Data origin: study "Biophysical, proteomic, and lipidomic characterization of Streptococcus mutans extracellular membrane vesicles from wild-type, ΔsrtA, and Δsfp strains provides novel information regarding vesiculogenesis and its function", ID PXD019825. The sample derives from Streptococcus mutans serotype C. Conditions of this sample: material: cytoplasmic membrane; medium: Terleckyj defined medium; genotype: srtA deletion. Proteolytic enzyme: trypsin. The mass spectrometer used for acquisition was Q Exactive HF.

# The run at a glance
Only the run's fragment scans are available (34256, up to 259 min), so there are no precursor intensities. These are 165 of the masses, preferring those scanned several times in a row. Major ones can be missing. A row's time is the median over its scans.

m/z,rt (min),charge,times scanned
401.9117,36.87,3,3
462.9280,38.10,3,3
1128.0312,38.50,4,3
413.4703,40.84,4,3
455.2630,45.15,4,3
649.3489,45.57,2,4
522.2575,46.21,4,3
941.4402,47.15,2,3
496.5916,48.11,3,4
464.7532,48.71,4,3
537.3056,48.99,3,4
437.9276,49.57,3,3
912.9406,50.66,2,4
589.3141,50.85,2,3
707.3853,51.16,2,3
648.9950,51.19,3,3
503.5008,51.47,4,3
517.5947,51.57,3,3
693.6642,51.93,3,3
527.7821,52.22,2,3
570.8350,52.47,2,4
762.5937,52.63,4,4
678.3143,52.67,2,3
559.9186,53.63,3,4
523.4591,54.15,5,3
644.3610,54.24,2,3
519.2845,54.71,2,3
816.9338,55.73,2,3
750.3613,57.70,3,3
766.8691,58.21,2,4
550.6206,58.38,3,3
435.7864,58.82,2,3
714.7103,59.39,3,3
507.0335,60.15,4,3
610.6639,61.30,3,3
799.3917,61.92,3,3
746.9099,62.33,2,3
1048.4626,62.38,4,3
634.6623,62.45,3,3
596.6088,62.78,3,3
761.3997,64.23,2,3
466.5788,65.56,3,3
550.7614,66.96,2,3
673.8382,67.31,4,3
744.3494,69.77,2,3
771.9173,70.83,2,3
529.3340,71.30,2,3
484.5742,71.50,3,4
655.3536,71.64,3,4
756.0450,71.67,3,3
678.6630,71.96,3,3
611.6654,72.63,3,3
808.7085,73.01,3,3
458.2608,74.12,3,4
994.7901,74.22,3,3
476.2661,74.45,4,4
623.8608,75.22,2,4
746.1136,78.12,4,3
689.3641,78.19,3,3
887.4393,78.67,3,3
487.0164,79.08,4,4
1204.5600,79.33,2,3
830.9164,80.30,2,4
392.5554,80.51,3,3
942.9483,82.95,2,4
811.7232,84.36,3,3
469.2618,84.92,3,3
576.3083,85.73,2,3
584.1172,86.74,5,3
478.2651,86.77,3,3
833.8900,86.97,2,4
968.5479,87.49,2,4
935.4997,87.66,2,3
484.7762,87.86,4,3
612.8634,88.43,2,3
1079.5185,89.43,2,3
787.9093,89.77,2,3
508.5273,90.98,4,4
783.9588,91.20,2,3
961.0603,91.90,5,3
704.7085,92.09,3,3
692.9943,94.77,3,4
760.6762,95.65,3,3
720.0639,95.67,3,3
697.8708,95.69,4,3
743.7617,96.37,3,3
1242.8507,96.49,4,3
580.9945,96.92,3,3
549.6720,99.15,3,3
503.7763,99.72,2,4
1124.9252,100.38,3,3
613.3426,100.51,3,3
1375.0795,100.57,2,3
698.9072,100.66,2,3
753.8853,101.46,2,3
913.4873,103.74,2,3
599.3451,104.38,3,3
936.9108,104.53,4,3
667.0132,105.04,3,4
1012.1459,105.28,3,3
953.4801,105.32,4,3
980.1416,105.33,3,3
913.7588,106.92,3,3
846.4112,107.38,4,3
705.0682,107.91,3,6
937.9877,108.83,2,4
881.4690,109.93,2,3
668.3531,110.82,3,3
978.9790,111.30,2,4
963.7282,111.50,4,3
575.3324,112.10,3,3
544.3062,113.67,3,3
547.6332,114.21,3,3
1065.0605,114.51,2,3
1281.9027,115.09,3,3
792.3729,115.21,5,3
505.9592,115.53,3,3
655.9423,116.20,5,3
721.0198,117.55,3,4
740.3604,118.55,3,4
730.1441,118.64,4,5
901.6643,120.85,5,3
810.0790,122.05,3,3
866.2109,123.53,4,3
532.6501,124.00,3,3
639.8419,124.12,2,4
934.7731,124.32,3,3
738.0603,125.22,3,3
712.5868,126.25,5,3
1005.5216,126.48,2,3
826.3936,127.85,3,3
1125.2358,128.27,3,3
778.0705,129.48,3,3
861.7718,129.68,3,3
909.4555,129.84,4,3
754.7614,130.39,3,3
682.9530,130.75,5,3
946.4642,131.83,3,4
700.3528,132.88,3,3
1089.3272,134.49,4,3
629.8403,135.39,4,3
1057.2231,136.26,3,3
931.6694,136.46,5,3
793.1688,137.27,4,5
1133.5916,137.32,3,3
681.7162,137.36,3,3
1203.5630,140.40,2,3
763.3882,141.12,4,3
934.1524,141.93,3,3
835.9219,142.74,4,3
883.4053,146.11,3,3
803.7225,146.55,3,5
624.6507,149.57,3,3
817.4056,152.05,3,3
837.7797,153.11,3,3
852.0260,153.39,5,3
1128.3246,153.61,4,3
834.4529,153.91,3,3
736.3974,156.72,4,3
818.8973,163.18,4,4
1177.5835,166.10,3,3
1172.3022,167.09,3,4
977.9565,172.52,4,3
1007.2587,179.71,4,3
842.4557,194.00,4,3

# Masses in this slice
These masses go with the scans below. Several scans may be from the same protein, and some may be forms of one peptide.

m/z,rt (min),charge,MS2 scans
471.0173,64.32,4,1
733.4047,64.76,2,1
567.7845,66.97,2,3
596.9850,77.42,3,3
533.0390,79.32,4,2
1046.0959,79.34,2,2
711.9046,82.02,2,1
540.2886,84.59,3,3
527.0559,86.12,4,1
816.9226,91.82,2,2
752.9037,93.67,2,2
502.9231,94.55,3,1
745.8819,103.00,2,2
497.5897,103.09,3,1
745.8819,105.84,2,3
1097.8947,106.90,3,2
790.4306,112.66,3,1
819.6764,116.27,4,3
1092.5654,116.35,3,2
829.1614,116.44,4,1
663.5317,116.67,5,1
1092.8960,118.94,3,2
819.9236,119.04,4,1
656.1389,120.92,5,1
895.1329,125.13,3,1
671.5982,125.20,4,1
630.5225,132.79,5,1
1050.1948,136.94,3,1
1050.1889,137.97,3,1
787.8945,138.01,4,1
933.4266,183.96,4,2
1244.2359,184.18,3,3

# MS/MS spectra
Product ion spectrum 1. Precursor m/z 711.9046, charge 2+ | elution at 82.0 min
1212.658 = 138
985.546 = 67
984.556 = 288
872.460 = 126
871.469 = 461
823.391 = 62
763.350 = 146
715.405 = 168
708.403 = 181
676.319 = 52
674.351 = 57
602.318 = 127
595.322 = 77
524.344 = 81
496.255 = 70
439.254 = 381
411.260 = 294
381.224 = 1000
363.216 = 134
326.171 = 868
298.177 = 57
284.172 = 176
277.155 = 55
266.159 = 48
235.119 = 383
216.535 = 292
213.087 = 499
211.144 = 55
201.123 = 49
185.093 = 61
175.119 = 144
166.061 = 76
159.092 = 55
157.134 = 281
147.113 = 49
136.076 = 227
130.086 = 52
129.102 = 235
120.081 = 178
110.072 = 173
Top candidate: IPDIIYIVDPHK, 0.99
Marked peaks: y3 (381.224); b3 (326.171); internal PD (213.087); y7 (871.469); internal PH (235.119); b4 (439.254); a4 (411.260); y8 (984.556); y1-H2O (129.102); imm. Y (136.076); y6 (708.403); y2 (284.172); imm. H (110.072); b6 (715.405); y10 (1212.658); y3-H2O (363.216); internal PDIIY (602.318); y5 (595.322); y4 (496.255); internal PD-CO (185.093); a3 (298.177); b2 (211.144); internal IY (277.155); y1-NH3 (130.086); y1 (147.113); y2-H2O (266.159)

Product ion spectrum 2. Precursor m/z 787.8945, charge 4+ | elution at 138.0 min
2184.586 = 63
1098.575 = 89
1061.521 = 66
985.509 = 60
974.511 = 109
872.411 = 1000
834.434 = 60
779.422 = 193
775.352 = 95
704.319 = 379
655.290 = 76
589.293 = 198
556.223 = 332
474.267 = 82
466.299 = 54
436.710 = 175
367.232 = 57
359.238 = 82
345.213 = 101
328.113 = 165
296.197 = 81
Top candidate: LGIPVVAMVDTNADPDDIDVIIPAN(deam)DDAIR, 0.90
Marked peaks: y8 (872.411); y6 (704.319); internal PDDID (556.223); y5 (589.293); y8++ (436.710); internal DPD (328.113); y7 (775.352); y10 (1098.575); y4 (474.267); y3 (359.238); internal PVV (296.197); internal PDDIDV (655.290); internal GIPV (367.232)

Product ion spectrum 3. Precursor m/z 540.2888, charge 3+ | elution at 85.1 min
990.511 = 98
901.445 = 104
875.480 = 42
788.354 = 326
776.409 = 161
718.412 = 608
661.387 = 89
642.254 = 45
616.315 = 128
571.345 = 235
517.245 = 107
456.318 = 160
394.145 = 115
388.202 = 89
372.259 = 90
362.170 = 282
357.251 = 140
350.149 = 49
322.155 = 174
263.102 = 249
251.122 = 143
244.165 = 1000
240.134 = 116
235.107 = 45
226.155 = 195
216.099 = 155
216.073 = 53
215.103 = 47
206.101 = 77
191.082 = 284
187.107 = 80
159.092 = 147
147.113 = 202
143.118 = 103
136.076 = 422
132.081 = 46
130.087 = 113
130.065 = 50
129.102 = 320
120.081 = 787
Top candidate: KQMEVDGIFDVLPK, 0.99
Marked peaks: y2 (244.165); b2-H2O++ (120.081); y6 (718.412); b7 (788.354); y1-H2O (129.102); internal FDV (362.170); internal FD (263.102); y5 (571.345); y1 (147.113); y2-H2O (226.155); y4 (456.318); y3 (357.251); b5 (616.315); b2-NH3 (240.134); y1-NH3 (130.087); b4 (517.245); b8 (901.445); b3 (388.202); internal VD-CO (187.107); internal VD (215.103); internal FD-CO (235.107)

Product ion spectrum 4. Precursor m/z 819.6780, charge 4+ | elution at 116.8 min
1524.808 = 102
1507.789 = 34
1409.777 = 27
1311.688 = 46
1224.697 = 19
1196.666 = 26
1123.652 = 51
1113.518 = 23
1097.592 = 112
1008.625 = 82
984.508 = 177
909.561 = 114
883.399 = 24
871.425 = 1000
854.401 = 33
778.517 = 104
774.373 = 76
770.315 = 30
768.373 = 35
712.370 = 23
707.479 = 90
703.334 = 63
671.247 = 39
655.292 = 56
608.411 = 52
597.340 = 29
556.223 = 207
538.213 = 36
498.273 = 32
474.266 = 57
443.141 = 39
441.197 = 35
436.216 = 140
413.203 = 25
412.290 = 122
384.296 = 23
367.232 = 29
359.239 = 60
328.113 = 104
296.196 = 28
Top candidate: KLGIPVVAMVDTNADPDDIDVIIPANDDAIR, 0.99
Marked peaks: y8 (871.425); internal PDDID (556.223); y9 (984.508); y8++ (436.216); b4 (412.290); b9 (909.561); y10 (1097.592); b8 (778.517); internal DPD (328.113); b15 (1524.808); b7 (707.479); b10 (1008.625); y7 (774.373); y6 (703.334); y3 (359.239); y4 (474.266); internal PDDIDV (655.292); b6 (608.411); b11 (1123.652); y12 (1311.688); internal DPDD (443.141); internal PDDI (441.197); b15-NH3 (1507.789); y8-NH3 (854.401); internal PVVAM (498.273); internal GIPV (367.232); internal PVVAMV (597.340); b6-NH3++ (296.196); b14 (1409.777); y11 (1196.666); a4 (384.296); b12 (1224.697)

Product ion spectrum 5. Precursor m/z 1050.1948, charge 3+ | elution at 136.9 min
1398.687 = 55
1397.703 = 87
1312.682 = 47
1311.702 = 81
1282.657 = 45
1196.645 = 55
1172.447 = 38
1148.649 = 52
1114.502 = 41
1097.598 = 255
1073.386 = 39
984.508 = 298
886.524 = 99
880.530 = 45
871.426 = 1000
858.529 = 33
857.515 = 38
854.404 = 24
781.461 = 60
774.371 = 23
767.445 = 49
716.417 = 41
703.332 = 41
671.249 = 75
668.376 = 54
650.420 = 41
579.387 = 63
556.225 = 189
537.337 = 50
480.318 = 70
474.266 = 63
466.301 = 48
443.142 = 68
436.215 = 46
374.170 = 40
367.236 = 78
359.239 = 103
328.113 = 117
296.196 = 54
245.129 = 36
Compared with scan 4, the neutral mass is about 127.12 Da lighter. Recurring here: that scan's y6, y7, y8, y8++, y9, y10, y11 and y12. Shifted by that mass: that scan's b14 to 1282.657 (b13 here), b15 to 1397.703 (b14 here).
Top candidate: LGIPVVAMVDTN(deam)ADPDDIDVIIPANDDAIR, 0.90
Marked peaks: y8 (871.426); y9 (984.508); y10 (1097.598); internal PDDID (556.225); internal DPD (328.113); y3 (359.239); b14 (1397.703); y12 (1311.702); b5 (480.318); internal DPDD (443.142); y4 (474.266); b6 (579.387); b8 (781.461); y11 (1196.645); internal PVV (296.196); y8++ (436.215); b13 (1282.657); b9 (880.530); b7 (650.420); y6 (703.332); y8-NH3 (854.404); y7 (774.371)

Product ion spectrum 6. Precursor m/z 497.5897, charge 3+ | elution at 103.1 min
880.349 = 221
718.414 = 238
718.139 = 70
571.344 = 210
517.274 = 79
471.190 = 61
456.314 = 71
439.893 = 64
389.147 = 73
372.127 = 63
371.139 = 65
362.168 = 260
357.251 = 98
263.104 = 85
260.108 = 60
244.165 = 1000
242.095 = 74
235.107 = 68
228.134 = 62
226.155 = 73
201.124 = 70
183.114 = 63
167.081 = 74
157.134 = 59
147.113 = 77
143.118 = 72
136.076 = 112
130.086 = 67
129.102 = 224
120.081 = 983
Against scan 3, the neutral mass is about 128.10 Da lighter. Recurring here: that scan's y1, y2, y3, y4, y5 and y6. Moved by the same mass: scan 3's b3 to 260.108 (b2 here), b4 to 389.147 (b3 here).
Top candidate: QMEVDGIFDVLPK, 0.99
Marked peaks: y2 (244.165); imm. F (120.081); internal FDV (362.168); y6 (718.414); y1-H2O (129.102); y5 (571.344); y3 (357.251); internal FD (263.104); y1 (147.113); b2-H2O (242.095); b3 (389.147); y2-H2O (226.155); y4 (456.314); internal FD-CO (235.107); y1-NH3 (130.086); b3-H2O (371.139); b3-NH3 (372.127); b4-NH3 (471.190); b2 (260.108)

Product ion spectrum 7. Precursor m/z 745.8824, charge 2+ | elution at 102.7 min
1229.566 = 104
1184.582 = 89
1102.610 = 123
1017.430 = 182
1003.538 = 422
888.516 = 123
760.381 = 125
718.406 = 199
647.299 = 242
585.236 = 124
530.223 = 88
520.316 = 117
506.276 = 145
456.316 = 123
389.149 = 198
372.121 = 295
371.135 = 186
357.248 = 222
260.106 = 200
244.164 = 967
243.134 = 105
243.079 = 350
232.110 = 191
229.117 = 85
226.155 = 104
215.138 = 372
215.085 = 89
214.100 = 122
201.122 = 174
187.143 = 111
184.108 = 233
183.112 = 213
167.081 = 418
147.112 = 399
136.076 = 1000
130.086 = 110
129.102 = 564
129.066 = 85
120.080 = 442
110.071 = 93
The same neutral mass as scan 6, in a different charge state and at about the same time. Recurring here: that scan's b2, b3, y1, y2, y3, y4 and y6.
Top candidate: QMEVDGIFDVLPK, 0.99
Marked peaks: y2 (244.164); y1-H2O (129.102); imm. F (120.080); y9 (1003.538); y1 (147.112); b2-NH3 (243.079); b3-NH3 (372.121); y3 (357.248); b2 (260.106); y6 (718.406); b3 (389.149); a2 (232.110); b3-H2O (371.135); b9-H2O (1017.430); internal EV-CO (201.122); b5-H2O (585.236); y8 (888.516); y10 (1102.610); y4 (456.316); y1-NH3 (130.086); y2-H2O (226.155); internal EV (229.117)

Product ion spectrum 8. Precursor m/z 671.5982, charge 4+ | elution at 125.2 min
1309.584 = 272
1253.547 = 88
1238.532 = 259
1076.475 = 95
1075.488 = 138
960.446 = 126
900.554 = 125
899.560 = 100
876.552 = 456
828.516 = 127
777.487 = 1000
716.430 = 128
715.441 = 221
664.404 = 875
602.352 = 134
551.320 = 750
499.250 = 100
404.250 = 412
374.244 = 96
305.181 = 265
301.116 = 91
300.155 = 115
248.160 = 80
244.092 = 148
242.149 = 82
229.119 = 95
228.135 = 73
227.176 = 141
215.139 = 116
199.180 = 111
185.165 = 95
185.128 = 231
Top candidate: LADQAYDFVRDAAANDAVILFVGTK, 0.90
Marked peaks: y7 (777.487); y6 (664.404); y5 (551.320); y8 (876.552); y4 (404.250); y3 (305.181); b2 (185.128); internal DQ (244.092); internal IL (227.176); b3 (300.155); internal IL-CO (199.180); b5 (499.250); internal ILF (374.244); internal AND (301.116); y2 (248.160)

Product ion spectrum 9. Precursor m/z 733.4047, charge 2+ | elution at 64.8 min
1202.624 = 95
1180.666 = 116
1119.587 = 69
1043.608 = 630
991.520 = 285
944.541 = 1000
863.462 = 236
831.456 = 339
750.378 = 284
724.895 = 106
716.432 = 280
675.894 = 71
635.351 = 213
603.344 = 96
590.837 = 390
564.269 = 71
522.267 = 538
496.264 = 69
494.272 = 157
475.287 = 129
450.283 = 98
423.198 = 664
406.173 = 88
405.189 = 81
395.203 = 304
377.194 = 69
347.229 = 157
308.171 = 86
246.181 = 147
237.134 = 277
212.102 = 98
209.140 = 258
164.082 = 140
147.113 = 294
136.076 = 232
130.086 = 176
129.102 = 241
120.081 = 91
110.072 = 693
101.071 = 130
Top candidate: N(deam)GIHVIDLQQTVK, 0.99
Marked peaks: y8 (944.541); imm. H (110.072); b4 (423.198); y9 (1043.608); b5 (522.267); y10++ (590.837); y7 (831.456); a4 (395.203); y1 (147.113); b9 (991.520); b7 (750.378); y6 (716.432); internal HV (237.134); internal HV-CO (209.140); y1-H2O (129.102); b8 (863.462); b6 (635.351); y1-NH3 (130.086); y3 (347.229); a5 (494.272); y2 (246.181); imm. Q (101.071); y4 (475.287); y10 (1180.666); prec-NH3++ (724.895); y5 (603.344); b11-H2O (1202.624); b4-NH3 (406.173); internal GIH (308.171); b4-H2O (405.189); y12++ (675.894); b10 (1119.587); b9++ (496.264)

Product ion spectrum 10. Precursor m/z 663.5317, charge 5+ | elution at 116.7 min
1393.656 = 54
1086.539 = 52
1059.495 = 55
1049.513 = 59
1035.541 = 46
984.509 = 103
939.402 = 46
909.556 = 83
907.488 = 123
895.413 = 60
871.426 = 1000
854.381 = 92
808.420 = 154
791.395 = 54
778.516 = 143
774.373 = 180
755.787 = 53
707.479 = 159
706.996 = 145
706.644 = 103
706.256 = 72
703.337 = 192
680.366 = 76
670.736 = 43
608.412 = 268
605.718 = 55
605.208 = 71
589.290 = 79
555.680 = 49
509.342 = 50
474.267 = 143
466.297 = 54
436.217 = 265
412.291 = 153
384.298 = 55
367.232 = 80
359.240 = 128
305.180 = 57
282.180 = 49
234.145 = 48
Relative to scan 4, the neutral mass is about 37.94 Da heavier. The peaks in common include that scan's b9, y3, y4, y6, y7, y8, y8++ and y9.
Top candidate: KLGIPVVAMVDTNADPDDIDVIIPANDDAIR + a calcium ion in place of two protons (+37.947 Da) (site open), 0.90
Marked peaks: y8 (871.426); b6 (608.412); y8++ (436.217); y6 (703.337); y7 (774.373); b7 (707.479); b4 (412.291); y4 (474.267); b8 (778.516); y3 (359.240); y9 (984.509); b9 (909.556); internal GIPV (367.232); y5 (589.290); y16++ (895.413); b20++ (1059.495); a4 (384.298); b5 (509.342); b3-NH3 (282.180)

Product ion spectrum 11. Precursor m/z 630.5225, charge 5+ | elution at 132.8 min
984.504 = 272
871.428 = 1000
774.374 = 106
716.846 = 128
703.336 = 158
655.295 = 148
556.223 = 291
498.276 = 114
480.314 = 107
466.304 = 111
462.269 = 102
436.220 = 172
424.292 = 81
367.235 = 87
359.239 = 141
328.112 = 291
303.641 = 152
Top candidate: LGIPVVAMVDTNADPDDIDVIIPANDDAIR isolated at M+1, 0.50; or LGIPVVAMVDTN(deam)ADPDDIDVIIPANDDAIR, 0.10
Marked peaks (top candidate): y8 (871.428); internal PDDID (556.223); internal DPD (328.112); y9 (984.504); y8++ (436.220); y6 (703.336); internal PDDIDV (655.295); y3 (359.239); internal PVVAM (498.276); b5 (480.314); y7 (774.374); internal GIPV (367.235)

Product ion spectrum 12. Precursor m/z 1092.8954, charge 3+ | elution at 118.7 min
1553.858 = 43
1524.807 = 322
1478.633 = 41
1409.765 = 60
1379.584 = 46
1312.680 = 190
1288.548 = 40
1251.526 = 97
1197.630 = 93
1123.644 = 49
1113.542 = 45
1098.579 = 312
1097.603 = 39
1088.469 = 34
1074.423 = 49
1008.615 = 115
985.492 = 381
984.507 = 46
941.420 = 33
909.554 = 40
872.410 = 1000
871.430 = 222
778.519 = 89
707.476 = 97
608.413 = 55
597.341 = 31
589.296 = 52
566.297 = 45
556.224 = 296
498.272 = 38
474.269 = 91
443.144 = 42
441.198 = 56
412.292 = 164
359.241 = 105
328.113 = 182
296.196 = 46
Against scan 4, this peptide measures about 0.98 Da heavier. Shared peaks include scan 4's b8, b9, b10, b11, b14, b15, y3 and y4. Shifted by that mass: that scan's y8 to 872.410, y9 to 985.492, y10 to 1098.579, y11 to 1197.630, y12 to 1312.680.
Top candidate: KLGIPVVAMVDTNADPDDIDVIIPAN(deam)DDAIR, 0.95
Marked peaks: y8 (872.410); y9 (985.492); b15 (1524.807); y10 (1098.579); internal PDDID (556.224); y12 (1312.680); internal DPD (328.113); b4 (412.292); b10 (1008.615); y3 (359.241); b7 (707.476); y11 (1197.630); y4 (474.269); b8 (778.519); b14 (1409.765); internal PDDI (441.198); b6 (608.413); y5 (589.296); b11 (1123.644); b6-NH3++ (296.196); b9 (909.554); internal PVVAM (498.272); internal PVVAMV (597.341)

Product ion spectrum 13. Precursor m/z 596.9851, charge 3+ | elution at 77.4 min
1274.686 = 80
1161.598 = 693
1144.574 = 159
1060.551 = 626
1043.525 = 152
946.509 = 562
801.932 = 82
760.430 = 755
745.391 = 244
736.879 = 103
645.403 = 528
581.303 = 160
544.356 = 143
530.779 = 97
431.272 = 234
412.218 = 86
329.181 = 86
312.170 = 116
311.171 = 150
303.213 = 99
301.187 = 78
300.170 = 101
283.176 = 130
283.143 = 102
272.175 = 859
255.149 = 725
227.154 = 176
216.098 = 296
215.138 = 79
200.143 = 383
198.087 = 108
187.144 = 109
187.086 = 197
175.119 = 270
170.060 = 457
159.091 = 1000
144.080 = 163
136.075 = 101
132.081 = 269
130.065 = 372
Top candidate: WLGGTLTNWDTIQKR, 0.99
Marked peaks: imm. W (159.091); a2 (272.175); y6 (760.430); y9 (1161.598); y8 (1060.551); y7 (946.509); y5 (645.403); internal TN (216.098); y1 (175.119); y13++ (745.391); y3 (431.272); y9++ (581.303); y9-NH3 (1144.574); y8-NH3 (1043.525); internal LTN-H2O (311.171); y4 (544.356); internal TL-CO (187.144); internal TN-H2O (198.087); y13-NH3++ (736.879); b2 (300.170); y2 (303.213); y8++ (530.779); internal LTN (329.181); y14++ (801.932); y10 (1274.686); internal TL (215.138)

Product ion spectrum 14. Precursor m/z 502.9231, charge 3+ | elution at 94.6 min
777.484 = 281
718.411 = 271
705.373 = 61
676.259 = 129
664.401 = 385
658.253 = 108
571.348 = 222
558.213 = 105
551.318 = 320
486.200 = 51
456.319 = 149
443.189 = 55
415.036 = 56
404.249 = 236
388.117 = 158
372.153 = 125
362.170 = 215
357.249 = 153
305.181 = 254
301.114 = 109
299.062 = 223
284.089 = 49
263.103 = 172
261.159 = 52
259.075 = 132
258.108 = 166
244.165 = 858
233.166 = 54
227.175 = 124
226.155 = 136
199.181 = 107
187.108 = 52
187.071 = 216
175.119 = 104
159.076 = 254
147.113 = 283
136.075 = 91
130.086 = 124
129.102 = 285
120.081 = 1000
Compared with scan 7, the neutral mass is about 16.00 Da heavier. Recurring here: scan 7's y1, y2, y3, y4 and y6.
Top candidate: QM(ox)EVDGIFDVLPK, 0.99
Marked peaks: imm. F (120.081); y2 (244.165); y1-H2O (129.102); y1 (147.113); y6 (718.411); y5 (571.348); internal FDV (362.170); internal FD (263.103); b3-NH3 (388.117); y3 (357.249); y4 (456.319); y2-H2O (226.155); b2-NH3 (259.075); b6 (676.259); y1-NH3 (130.086); b6-H2O (658.253); internal IF-CO (233.166); internal IF (261.159); b4-H2O (486.200)
Probable co-eluting peptide: DAAANDAVILFVGTK (3+), giving b2 (187.071); b3 (258.108); y3 (305.181); y4 (404.249); b5 (443.189); y5 (551.318); b6 (558.213); y6 (664.401); y7 (777.484)

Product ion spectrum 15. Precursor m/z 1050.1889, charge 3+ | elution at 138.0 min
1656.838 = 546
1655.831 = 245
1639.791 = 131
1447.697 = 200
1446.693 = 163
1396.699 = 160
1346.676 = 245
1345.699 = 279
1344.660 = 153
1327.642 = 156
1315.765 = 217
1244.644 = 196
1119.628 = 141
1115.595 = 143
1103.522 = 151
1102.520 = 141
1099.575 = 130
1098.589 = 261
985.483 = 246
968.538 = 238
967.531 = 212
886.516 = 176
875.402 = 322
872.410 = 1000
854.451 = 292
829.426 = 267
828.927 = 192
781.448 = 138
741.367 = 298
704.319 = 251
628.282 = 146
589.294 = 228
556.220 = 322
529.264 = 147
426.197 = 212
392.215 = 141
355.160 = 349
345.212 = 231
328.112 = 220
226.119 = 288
Same neutral mass as scan 2, in a different charge state and at about the same time. Shared peaks include that scan's y5, y6, y8 and y10.
Top candidate: LGIPVVAMVDTNADPDDIDVIIPAN(deam)DDAIR, 0.60
Marked peaks: y8 (872.410); y10 (1098.589); y6 (704.319); y9 (985.483); y15 (1655.831); y5 (589.294); internal DPD (328.112); b14 (1396.699)

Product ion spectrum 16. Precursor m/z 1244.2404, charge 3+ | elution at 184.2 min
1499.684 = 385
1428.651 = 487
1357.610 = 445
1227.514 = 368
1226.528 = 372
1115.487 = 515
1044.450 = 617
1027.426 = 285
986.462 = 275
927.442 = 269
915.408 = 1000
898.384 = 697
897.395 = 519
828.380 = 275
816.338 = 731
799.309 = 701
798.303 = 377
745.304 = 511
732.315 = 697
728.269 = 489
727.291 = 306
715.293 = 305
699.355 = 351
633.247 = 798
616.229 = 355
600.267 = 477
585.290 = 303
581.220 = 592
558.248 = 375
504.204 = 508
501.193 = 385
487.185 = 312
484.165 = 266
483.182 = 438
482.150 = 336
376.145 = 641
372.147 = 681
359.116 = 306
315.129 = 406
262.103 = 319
Top candidate: QGEDSVEAVEAELAAGETQADSIEEIVEVVEGANEN, 0.90
Marked peaks: b9 (915.408); y6 (633.247); b8 (816.338); b8-NH3 (799.309); y7 (732.315); b9-NH3 (898.384); y3 (376.145); b10 (1044.450); b9-H2O (897.395); b11 (1115.487); b7 (745.304); y5 (504.204); b7-NH3 (728.269); b14 (1428.651); b13 (1357.610); b3 (315.129); b15 (1499.684); b12-H2O (1226.528); b12-NH3 (1227.514); y2 (262.103); y3-NH3 (359.116); b7-H2O (727.291); y7-NH3 (715.293); b10-NH3 (1027.426)

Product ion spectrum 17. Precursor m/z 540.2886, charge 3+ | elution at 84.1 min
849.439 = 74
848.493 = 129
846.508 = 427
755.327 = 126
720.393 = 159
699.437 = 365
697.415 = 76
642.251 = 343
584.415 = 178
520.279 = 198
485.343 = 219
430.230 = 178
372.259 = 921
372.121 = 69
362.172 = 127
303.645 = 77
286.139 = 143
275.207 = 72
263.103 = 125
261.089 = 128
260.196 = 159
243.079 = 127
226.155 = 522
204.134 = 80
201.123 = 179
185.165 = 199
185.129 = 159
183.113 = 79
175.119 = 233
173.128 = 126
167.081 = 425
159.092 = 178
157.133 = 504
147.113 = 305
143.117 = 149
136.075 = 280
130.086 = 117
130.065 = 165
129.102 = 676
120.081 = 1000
Relative to scan 7, the neutral mass is about 128.09 Da heavier. Shared peaks include scan 7's y1. Shifted by that mass: scan 7's y2 to 372.259 (y3 here), y3 to 485.343 (y4 here), y4 to 584.415 (y5 here), y6 to 846.508 (y7 here).
Top candidate: QMEVDGIFDVLPKK, 0.99
Marked peaks: imm. F (120.081); y3 (372.259); y1-H2O (129.102); internal PK (226.155); y7 (846.508); y6 (699.437); b6-H2O (642.251); y1 (147.113); y4 (485.343); y5 (584.415); internal DGI (286.139); internal ME (261.089); b2-NH3 (243.079); internal FDV (362.172); internal FD (263.103); y1-NH3 (130.086); y2 (275.207); b3-NH3 (372.121)

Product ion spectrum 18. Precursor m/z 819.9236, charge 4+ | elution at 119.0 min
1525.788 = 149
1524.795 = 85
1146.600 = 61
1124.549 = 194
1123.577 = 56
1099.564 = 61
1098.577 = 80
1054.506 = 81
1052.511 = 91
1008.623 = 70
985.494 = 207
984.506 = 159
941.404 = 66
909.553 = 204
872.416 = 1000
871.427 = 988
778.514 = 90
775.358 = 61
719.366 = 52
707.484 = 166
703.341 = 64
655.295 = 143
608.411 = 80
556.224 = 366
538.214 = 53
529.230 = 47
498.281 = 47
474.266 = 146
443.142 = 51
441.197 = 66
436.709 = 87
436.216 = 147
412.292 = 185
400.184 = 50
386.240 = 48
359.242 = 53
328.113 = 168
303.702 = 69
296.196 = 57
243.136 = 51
Top candidate: KLGIPVVAMVDTNADPDDIDVIIPAN(deam)DDAIR, 0.50; or KLGIPVVAMVDTNADPDDIDVIIPANDDAIR isolated at M+1, 0.10; or KLGIPVVAMVDTN(deam)ADPDDIDVIIPANDDAIR, 0.10
Marked peaks (top candidate): y8 (872.416); internal PDDID (556.224); y9 (985.494); b9 (909.553); b4 (412.292); internal DPD (328.113); b7 (707.484); b15 13C (1525.788); y4 (474.266); internal PDDIDV (655.295); b8 (778.514); y8++ (436.709); b15 (1524.795); y10 (1098.577); b6 (608.411); b10 (1008.623); internal PDDI (441.197); y7 (775.358); b22++ (1146.600); b6-NH3++ (296.196); y3 (359.242); internal DPDD (443.142)

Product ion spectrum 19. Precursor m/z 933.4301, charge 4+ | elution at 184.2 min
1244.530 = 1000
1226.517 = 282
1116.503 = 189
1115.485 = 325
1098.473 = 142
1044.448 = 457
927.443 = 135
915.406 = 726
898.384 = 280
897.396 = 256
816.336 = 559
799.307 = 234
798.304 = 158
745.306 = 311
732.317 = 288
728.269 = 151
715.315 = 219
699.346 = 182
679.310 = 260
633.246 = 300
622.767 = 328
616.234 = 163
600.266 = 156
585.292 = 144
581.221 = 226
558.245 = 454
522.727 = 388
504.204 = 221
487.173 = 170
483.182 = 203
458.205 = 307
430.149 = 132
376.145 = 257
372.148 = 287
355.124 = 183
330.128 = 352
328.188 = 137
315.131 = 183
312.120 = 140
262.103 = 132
The same neutral mass as scan 16, in a different charge state and at about the same time. Recurring here: that scan's b9, b10, b11, y2, y3, y5, y6 and y7.
Top candidate: QGEDSVEAVEAELAAGETQADSIEEIVEVVEGANEN, 0.90
Marked peaks: b12 (1244.530); b9 (915.406); b8 (816.336); b10 (1044.448); internal EAE (330.128); b11 (1115.485); b7 (745.306); y6 (633.246); y7 (732.317); b12-H2O (1226.517); b9-NH3 (898.384); y3 (376.145); b9-H2O (897.396); b8-NH3 (799.307); y5 (504.204); b3 (315.131); y5-NH3 (487.173); b7-NH3 (728.269); internal EAE-H2O (312.120); internal VEV (328.188); y2 (262.103)

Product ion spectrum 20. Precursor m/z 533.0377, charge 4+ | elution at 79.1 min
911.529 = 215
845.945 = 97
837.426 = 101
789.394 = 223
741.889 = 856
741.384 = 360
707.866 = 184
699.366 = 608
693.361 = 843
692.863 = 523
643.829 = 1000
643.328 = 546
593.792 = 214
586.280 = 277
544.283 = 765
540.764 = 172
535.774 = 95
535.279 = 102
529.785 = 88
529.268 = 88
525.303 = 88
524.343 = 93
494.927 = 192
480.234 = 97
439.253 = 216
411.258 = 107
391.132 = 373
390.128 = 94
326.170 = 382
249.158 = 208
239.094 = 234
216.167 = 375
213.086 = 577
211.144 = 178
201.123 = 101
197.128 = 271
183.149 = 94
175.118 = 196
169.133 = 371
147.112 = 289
Top candidate: IPDIIYIVDPHKEQIAVK and a calcium ion in place of two protons (+37.947 Da), position not fixed by the fragments, 0.40
Marked peaks: y9++ (544.283); b3 (326.170); y1 (147.112); y13++ (789.394); b4 (439.253); y12++ (707.866); b2 (211.144); a4 (411.258); y9-H2O++ (535.279); y14-NH3++ (837.426); y14++ (845.945); y9-NH3++ (535.774); a2 (183.149)

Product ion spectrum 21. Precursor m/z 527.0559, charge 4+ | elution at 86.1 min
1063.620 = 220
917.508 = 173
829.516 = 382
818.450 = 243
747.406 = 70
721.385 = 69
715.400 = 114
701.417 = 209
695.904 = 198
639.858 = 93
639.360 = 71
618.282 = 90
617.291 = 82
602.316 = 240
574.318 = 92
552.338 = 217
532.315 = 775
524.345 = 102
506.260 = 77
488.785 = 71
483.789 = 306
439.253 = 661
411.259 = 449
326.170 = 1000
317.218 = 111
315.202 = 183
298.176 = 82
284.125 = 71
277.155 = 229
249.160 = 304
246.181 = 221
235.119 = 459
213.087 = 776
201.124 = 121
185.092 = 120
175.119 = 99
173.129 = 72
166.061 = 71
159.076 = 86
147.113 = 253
Relative to scan 1, this peptide measures about 682.40 Da heavier. The peaks in common include scan 1's b3, b4, b6 and y1. Moved by the same mass: that scan's y3 to 1063.620 (y9 here).
Top candidate: IPDIIYIVDPHKE(me)QIAVK, 0.85
Marked peaks: b3 (326.170); internal PD (213.087); y9++ (532.315); b4 (439.253); internal PH (235.119); a4 (411.259); y7 (829.516); y8++ (483.789); internal IY-CO (249.160); y1 (147.113); internal PDIIY (602.316); internal IY (277.155); y2 (246.181); y9 (1063.620); b5 (552.338); y6 (701.417); y12++ (695.904); internal PD-CO (185.092); b6 (715.400); y3 (317.218); a5 (524.345); y11++ 13C (639.858); a3 (298.176); y11++ (639.360)

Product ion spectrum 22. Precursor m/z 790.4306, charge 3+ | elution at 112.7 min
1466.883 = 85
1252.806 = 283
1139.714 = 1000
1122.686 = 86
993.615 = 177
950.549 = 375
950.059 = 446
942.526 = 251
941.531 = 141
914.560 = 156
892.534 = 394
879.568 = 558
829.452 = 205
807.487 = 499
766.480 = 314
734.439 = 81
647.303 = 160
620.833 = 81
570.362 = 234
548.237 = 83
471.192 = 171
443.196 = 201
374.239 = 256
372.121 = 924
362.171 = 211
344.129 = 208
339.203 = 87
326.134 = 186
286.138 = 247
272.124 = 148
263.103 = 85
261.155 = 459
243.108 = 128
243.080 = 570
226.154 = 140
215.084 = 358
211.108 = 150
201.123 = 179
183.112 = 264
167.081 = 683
Top candidate: (pyro)-QMEVDGIFDVLPKKEVALLNK, 0.99
Marked peaks: y10 (1139.714); b3 (372.121); b2 (243.080); y14++ (807.487); y2 (261.155); y17++ (950.059); y16++ (892.534); a2 (215.084); y11 (1252.806); y3 (374.239); internal DGI (286.138); y10++ (570.362); internal FDV (362.171); a3 (344.129); a4 (443.196); b4 (471.192); y8 (914.560); internal VDG (272.124); y17-NH3++ (941.531); internal PK (226.154); y10-NH3 (1122.686); y13 (1466.883); internal FD (263.103)

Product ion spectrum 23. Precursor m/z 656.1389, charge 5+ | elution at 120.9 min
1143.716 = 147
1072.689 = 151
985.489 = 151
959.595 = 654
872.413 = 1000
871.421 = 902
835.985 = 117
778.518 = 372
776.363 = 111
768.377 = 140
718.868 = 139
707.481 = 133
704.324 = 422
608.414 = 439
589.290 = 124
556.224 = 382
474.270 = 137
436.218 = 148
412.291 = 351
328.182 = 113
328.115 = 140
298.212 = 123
Same neutral mass as scan 12, in a different charge state, but 2 min later. Recurring here: scan 12's b4, b6, b7, b8, y4, y5, y8 and y9.
Top candidate: KLGIPVVAMVDTNADPDDIDVIIPAN(deam)DDAIR, 0.85
Marked peaks: y8 (872.413); b6 (608.414); y6 (704.324); internal PDDID (556.224); b8 (778.518); b4 (412.291); y9 (985.489); internal DPD (328.115); y4 (474.270); b7 (707.481); y5 (589.290)

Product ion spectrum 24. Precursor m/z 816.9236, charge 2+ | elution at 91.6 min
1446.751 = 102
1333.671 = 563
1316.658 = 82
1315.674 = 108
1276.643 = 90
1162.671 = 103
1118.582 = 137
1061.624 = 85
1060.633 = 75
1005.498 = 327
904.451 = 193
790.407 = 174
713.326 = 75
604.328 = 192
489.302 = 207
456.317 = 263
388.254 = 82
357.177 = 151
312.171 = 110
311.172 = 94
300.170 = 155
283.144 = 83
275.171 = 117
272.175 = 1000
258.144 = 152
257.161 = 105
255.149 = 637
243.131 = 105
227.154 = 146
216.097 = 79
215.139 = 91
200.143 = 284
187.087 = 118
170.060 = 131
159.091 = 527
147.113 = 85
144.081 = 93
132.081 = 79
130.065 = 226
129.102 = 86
Against scan 13, the neutral mass is about 156.10 Da lighter. Recurring here: that scan's b2. Shifted by that mass: that scan's y2 to 147.113 (y1 here), y3 to 275.171 (y2 here), y4 to 388.254 (y3 here), y5 to 489.302 (y4 here), y6 to 604.328 (y5 here).
Top candidate: WLGGTLTNWDTIQK, 0.99
Marked peaks: a2 (272.175); y12 (1333.671); imm. W (159.091); y8 (1005.498); y4 (489.302); y7 (904.451); y5 (604.328); y6 (790.407); b2 (300.170); y2-NH3 (258.144); y9 (1118.582); y2 (275.171); y2-H2O (257.161); y13 (1446.751); internal TL (215.139); y11 (1276.643); y1-H2O (129.102); y1 (147.113); y3 (388.254); internal TN (216.097)

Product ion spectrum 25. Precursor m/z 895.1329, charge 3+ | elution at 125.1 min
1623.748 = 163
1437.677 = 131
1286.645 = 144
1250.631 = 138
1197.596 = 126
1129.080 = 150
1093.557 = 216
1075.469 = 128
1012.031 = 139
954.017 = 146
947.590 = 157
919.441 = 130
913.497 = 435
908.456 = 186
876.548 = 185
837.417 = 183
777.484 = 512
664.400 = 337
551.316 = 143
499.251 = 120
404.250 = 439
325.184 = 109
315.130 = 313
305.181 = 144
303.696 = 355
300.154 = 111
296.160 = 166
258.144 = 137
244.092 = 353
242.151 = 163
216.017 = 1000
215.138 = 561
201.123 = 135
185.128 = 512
The same neutral mass as scan 8, in a different charge state and at about the same time. The peaks in common include that scan's b3, b5, y3, y4, y5, y6, y7 and y8.
Top candidate: LADQAYDFVRDAAANDAVILFVGTK, 0.90
Marked peaks: y7 (777.484); b2 (185.128); y4 (404.250); y6 (664.400); internal ADQ (315.130); y8 (876.548); y9 (947.590); y18++ (954.017); y3 (305.181); y5 (551.316); internal VGT (258.144); b5 (499.251); b3 (300.154)

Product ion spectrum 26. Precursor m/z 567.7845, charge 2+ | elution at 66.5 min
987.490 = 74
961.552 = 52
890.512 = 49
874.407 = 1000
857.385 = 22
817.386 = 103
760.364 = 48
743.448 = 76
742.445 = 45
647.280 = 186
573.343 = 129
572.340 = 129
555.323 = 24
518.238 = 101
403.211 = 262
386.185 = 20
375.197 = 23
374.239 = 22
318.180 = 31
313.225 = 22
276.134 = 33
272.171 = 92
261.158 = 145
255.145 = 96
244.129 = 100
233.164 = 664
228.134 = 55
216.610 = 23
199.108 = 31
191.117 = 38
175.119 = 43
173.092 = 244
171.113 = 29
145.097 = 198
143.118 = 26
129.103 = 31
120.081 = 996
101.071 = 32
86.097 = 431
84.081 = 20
Top candidate: FLGGIEDMPR, 0.99
Marked peaks: y8 (874.407); imm. F (120.081); a2 (233.164); imm. L/I (86.097); y3 (403.211); y5 (647.280); b2 (261.158); y7 (817.386); y4 (518.238); y2-NH3 (255.145); y2 (272.171); y9 (987.490); internal LGG (228.134); y6 (760.364); y1 (175.119); b3 (318.180); internal LG (171.113); internal LG-CO (143.118); b4 (375.197); y8-NH3 (857.385); y3-NH3 (386.185)
Probable co-eluting peptide: TAAFGLPTLNK (2+), giving b2 (173.092); b3 (244.129); y3 (374.239); y5 (572.340); y7 (742.445)

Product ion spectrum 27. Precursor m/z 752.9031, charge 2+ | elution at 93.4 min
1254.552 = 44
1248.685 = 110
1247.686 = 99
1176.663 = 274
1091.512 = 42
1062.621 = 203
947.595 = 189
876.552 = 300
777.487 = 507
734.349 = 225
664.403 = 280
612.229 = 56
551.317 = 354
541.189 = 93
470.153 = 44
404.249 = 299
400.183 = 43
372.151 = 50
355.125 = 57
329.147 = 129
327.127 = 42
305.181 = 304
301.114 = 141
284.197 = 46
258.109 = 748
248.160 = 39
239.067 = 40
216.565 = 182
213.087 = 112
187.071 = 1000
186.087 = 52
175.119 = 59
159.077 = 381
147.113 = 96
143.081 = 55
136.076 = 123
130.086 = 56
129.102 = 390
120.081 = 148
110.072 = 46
Against scan 8, this peptide measures about 1178.57 Da lighter. Recurring here: that scan's y2, y3, y4, y5, y6, y7 and y8.
Top candidate: DAAANDAVILFVGTK, 0.99
Marked peaks: b2 (187.071); b3 (258.109); y7 (777.487); y1-H2O (129.102); a2 (159.077); y5 (551.317); y3 (305.181); y8 (876.552); y4 (404.249); y6 (664.403); y11 (1176.663); y10 (1062.621); y9 (947.595); imm. F (120.081); internal AND (301.114); b4 (329.147); y12 13C (1248.685); y12 (1247.686); y1 (147.113); b6-NH3 (541.189); b7-NH3 (612.229); y1-NH3 (130.086); internal AA (143.081); internal AN (186.087); internal AAND (372.151); internal AVI (284.197); internal NDAV (400.183); y2 (248.160)

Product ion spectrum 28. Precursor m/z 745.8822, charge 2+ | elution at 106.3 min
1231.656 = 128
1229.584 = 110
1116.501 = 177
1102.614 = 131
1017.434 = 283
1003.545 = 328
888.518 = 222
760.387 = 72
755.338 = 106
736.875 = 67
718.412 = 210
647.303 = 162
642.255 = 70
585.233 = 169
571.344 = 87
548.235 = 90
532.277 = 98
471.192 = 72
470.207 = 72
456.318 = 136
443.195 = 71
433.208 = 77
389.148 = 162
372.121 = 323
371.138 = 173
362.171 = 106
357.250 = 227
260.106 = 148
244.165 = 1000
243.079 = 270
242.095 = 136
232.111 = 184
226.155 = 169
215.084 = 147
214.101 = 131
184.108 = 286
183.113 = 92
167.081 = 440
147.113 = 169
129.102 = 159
The same precursor as scan 7, but 4 min later. The peaks in common include that scan's y1, y2, y3, y4, y6, y8, y9 and y10.
Top candidate: QMEVDGIFDVLPK, 0.99
Marked peaks: y2 (244.165); y9 (1003.545); b3-NH3 (372.121); b9-H2O (1017.434); b2-NH3 (243.079); y3 (357.250); y8 (888.518); y6 (718.412); a2 (232.111); b10-H2O (1116.501); b3-H2O (371.138); y2-H2O (226.155); b5-H2O (585.233); y1 (147.113); b3 (389.148); y1-H2O (129.102); b2 (260.106); b2-H2O (242.095); y4 (456.318); y10 (1102.614); y11 (1231.656); b11-H2O (1229.584); internal FDV (362.171); b7-H2O (755.338); y5 (571.344); internal DGIF (433.208); b4-H2O (470.207); b4-NH3 (471.192); b6-H2O (642.255); prec-H2O++ (736.875)

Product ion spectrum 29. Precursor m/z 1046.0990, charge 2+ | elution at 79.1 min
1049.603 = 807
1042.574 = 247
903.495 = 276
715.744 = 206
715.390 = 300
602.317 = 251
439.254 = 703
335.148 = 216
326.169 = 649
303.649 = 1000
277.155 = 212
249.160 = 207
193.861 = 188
Against scan 21, the neutral mass is about 14.01 Da lighter. The peaks in common include scan 21's b3 and b4. Moved by the same mass: that scan's y9 to 1049.603.
Top candidate: IPDIIYIVDPHKEQIAVK, 0.60
Marked peaks: y9 (1049.603); b4 (439.254); b3 (326.169); internal PDIIY (602.317); b9 (1042.574); internal IY (277.155); internal IY-CO (249.160)

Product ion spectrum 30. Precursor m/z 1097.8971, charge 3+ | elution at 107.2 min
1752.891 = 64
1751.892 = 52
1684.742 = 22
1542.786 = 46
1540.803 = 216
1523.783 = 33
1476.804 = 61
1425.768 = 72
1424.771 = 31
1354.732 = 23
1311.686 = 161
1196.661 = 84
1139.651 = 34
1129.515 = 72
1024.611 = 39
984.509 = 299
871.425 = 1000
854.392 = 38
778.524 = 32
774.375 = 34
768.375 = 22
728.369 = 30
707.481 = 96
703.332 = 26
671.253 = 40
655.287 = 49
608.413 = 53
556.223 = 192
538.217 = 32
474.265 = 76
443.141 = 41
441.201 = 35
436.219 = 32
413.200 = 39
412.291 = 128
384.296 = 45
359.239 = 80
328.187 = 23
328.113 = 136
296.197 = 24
Against scan 4, this peptide measures about 15.99 Da heavier. Shared peaks include scan 4's y4, y6, y7, y8, y8++, y9, y11 and y12. Shifted by that mass: scan 4's b10 to 1024.611, b11 to 1139.651, b14 to 1425.768, b15 to 1540.803.
Top candidate: KLGIPVVAM(ox)VDTNADPDDIDVIIPANDDAIR, 0.99
Marked peaks: y8 (871.425); y9 (984.509); b15 (1540.803); internal PDDID (556.223); y12 (1311.686); internal DPD (328.113); b4 (412.291); b7 (707.481); y11 (1196.661); y3 (359.239); y4 (474.265); b14 (1425.768); b17 (1752.891); b15-CH4SO (1476.804); b6 (608.413); y16 (1751.892); internal PDDIDV (655.287); a4 (384.296); internal DPDD (443.141); b10 (1024.611); y8-NH3 (854.392); internal PDDI (441.201); b11 (1139.651); y7 (774.375); b15-NH3 (1523.783); b8 (778.524); y8++ (436.219); y13 (1424.771); y6 (703.332); b6-NH3++ (296.197); b13 (1354.732); internal IDV (328.187)

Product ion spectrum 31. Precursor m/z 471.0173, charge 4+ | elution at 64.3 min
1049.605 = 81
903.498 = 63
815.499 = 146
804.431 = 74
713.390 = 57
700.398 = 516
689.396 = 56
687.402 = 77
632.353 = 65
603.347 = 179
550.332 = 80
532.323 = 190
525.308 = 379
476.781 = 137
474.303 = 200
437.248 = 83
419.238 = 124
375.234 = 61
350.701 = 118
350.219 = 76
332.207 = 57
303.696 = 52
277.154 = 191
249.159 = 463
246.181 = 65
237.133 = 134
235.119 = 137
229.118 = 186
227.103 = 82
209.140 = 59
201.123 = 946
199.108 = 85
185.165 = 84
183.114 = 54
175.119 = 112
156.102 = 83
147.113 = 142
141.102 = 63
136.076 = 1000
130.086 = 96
Top candidate: DIIYIVDPHKEQIAVK, 0.99
Marked peaks: imm. Y (136.076); a2 (201.123); internal IY-CO (249.159); y9++ (525.308); internal IY (277.154); b2 (229.118); y7 (815.499); y1 (147.113); internal PH (235.119); y8++ (476.781); y1-NH3 (130.086); y9 (1049.605); y6 (687.402); y2 (246.181); y11++ (632.353)

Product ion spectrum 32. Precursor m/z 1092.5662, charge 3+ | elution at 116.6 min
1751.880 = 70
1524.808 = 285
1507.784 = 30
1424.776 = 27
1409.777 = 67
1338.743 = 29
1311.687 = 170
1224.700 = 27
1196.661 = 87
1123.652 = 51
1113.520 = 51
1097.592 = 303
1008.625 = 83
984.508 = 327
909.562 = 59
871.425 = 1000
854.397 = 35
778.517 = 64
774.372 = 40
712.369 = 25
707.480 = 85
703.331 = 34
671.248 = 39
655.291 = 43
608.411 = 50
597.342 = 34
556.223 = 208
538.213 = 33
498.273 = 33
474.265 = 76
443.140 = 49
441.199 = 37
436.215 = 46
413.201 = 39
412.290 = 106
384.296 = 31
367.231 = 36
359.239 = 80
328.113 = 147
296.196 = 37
Same neutral mass as scan 4, at another charge and at about the same time. Recurring here: that scan's y6, y7, y8, y8++, y9, y10, y11 and y12.
Top candidate: KLGIPVVAMVDTNADPDDIDVIIPANDDAIR, 0.99
Marked peaks: y8 (871.425); y9 (984.508); y10 (1097.592); b15 (1524.808); internal PDDID (556.223); y12 (1311.687); internal DPD (328.113); b4 (412.290); y11 (1196.661); b7 (707.480); b10 (1008.625); y3 (359.239); y4 (474.265); y16 (1751.880); b14 (1409.777); b8 (778.517); b9 (909.562); b11 (1123.652); b6 (608.411); internal DPDD (443.140); y8++ (436.215); internal PDDIDV (655.291); y7 (774.372); internal PDDI (441.199); b6-NH3++ (296.196); internal GIPV (367.231); y8-NH3 (854.397); y6 (703.331); internal PVVAMV (597.342); internal PVVAM (498.273); a4 (384.296); b15-NH3 (1507.784); b13 (1338.743); y13 (1424.776); b12 (1224.700)

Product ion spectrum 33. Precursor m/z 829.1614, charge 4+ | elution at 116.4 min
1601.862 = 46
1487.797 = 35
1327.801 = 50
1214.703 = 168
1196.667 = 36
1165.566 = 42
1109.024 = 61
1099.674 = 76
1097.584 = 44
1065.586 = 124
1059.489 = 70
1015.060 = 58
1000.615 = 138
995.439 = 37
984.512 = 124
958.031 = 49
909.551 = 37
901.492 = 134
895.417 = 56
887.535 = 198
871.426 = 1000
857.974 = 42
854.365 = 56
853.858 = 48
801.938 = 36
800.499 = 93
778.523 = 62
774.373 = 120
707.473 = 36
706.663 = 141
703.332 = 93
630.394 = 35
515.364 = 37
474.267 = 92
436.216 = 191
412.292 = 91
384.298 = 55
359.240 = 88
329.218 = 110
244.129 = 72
Top candidate: KLGIPVVAMVDTNADPDDIDVIIPANDDAIR with a calcium ion in place of two protons (+37.947 Da); the site is not settled, 0.40
Marked peaks: y8 (871.426); y8++ (436.216); y9 (984.512); y7 (774.373); y6 (703.332); y4 (474.267); b4 (412.292); y3 (359.240); b20++ (1059.489); b8 (778.523); b21++ (1109.024); y16++ (895.417); a4 (384.298); b22++ (1165.566); b9 (909.551); y11 (1196.667)

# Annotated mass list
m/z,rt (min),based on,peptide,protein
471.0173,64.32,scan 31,DIIYIVDPHKEQIAVK,rpsB
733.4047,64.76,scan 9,N(deam)GIHVIDLQQTVK,rpsB
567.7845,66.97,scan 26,FLGGIEDMPR,rpsB
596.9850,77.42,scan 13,WLGGTLTNWDTIQKR,rpsB
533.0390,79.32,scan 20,"IPDIIYIVDPHKEQIAVK plus a calcium ion in place of two protons (+37.947 Da), site not determined (only a guess)","rpsB, if the peptide is right"
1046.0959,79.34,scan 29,IPDIIYIVDPHKEQIAVK (uncertain),"rpsB, if the peptide is right"
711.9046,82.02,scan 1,IPDIIYIVDPHK,rpsB
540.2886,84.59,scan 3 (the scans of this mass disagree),KQMEVDGIFDVLPK,rpsB
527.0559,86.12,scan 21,IPDIIYIVDPHKE(me)QIAVK,rpsB
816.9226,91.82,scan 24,WLGGTLTNWDTIQK,rpsB
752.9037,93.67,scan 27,DAAANDAVILFVGTK,rpsB
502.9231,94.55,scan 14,QM(ox)EVDGIFDVLPK,rpsB
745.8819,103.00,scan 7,QMEVDGIFDVLPK,rpsB
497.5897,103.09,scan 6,QMEVDGIFDVLPK,rpsB
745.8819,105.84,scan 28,QMEVDGIFDVLPK,rpsB
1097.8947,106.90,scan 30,KLGIPVVAM(ox)VDTNADPDDIDVIIPANDDAIR,rpsB
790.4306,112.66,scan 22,(pyro)-QMEVDGIFDVLPKKEVALLNK,rpsB
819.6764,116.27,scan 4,KLGIPVVAMVDTNADPDDIDVIIPANDDAIR,rpsB
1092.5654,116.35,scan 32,KLGIPVVAMVDTNADPDDIDVIIPANDDAIR,rpsB
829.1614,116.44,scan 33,"KLGIPVVAMVDTNADPDDIDVIIPANDDAIR plus a calcium ion in place of two protons (+37.947 Da), site not determined (only a guess)","rpsB, if the peptide is right"
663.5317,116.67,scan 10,"KLGIPVVAMVDTNADPDDIDVIIPANDDAIR and a calcium ion in place of two protons (+37.947 Da), position not fixed by the fragments",rpsB
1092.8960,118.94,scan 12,KLGIPVVAMVDTNADPDDIDVIIPAN(deam)DDAIR,rpsB
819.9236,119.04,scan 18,KLGIPVVAMVDTNADPDDIDVIIPAN(deam)DDAIR (only a guess),"rpsB, if the peptide is right"
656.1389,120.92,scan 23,KLGIPVVAMVDTNADPDDIDVIIPAN(deam)DDAIR,rpsB
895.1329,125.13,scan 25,LADQAYDFVRDAAANDAVILFVGTK,rpsB
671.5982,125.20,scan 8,LADQAYDFVRDAAANDAVILFVGTK,rpsB
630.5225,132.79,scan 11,LGIPVVAMVDTNADPDDIDVIIPANDDAIR isolated at M+1 (uncertain),"rpsB, if the peptide is right"
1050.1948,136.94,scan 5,LGIPVVAMVDTN(deam)ADPDDIDVIIPANDDAIR,rpsB
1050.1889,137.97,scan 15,LGIPVVAMVDTNADPDDIDVIIPAN(deam)DDAIR (uncertain),"rpsB, if the peptide is right"
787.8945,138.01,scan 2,LGIPVVAMVDTNADPDDIDVIIPAN(deam)DDAIR,rpsB
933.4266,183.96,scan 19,QGEDSVEAVEAELAAGETQADSIEEIVEVVEGANEN,rpsB
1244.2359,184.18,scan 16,QGEDSVEAVEAELAAGETQADSIEEIVEVVEGANEN,rpsB

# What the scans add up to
- Scans 1, 2, 3, 4, 5, 6, 7, 8, 9, 10, 12, 13, 14, 16, 17, 19, 21, 22, 23, 24, 25, 26, 27, 28, 30, 31 and 32: 16 peptides of Small ribosomal subunit protein uS2 (rpsB, Q8DS11). These scans cover residues 36-73, 96-110, 118-139, 147-174, 178-208 and 226-261 of its 261 residues. Scans 11, 15, 18, 20, 29 and 33 may belong here too.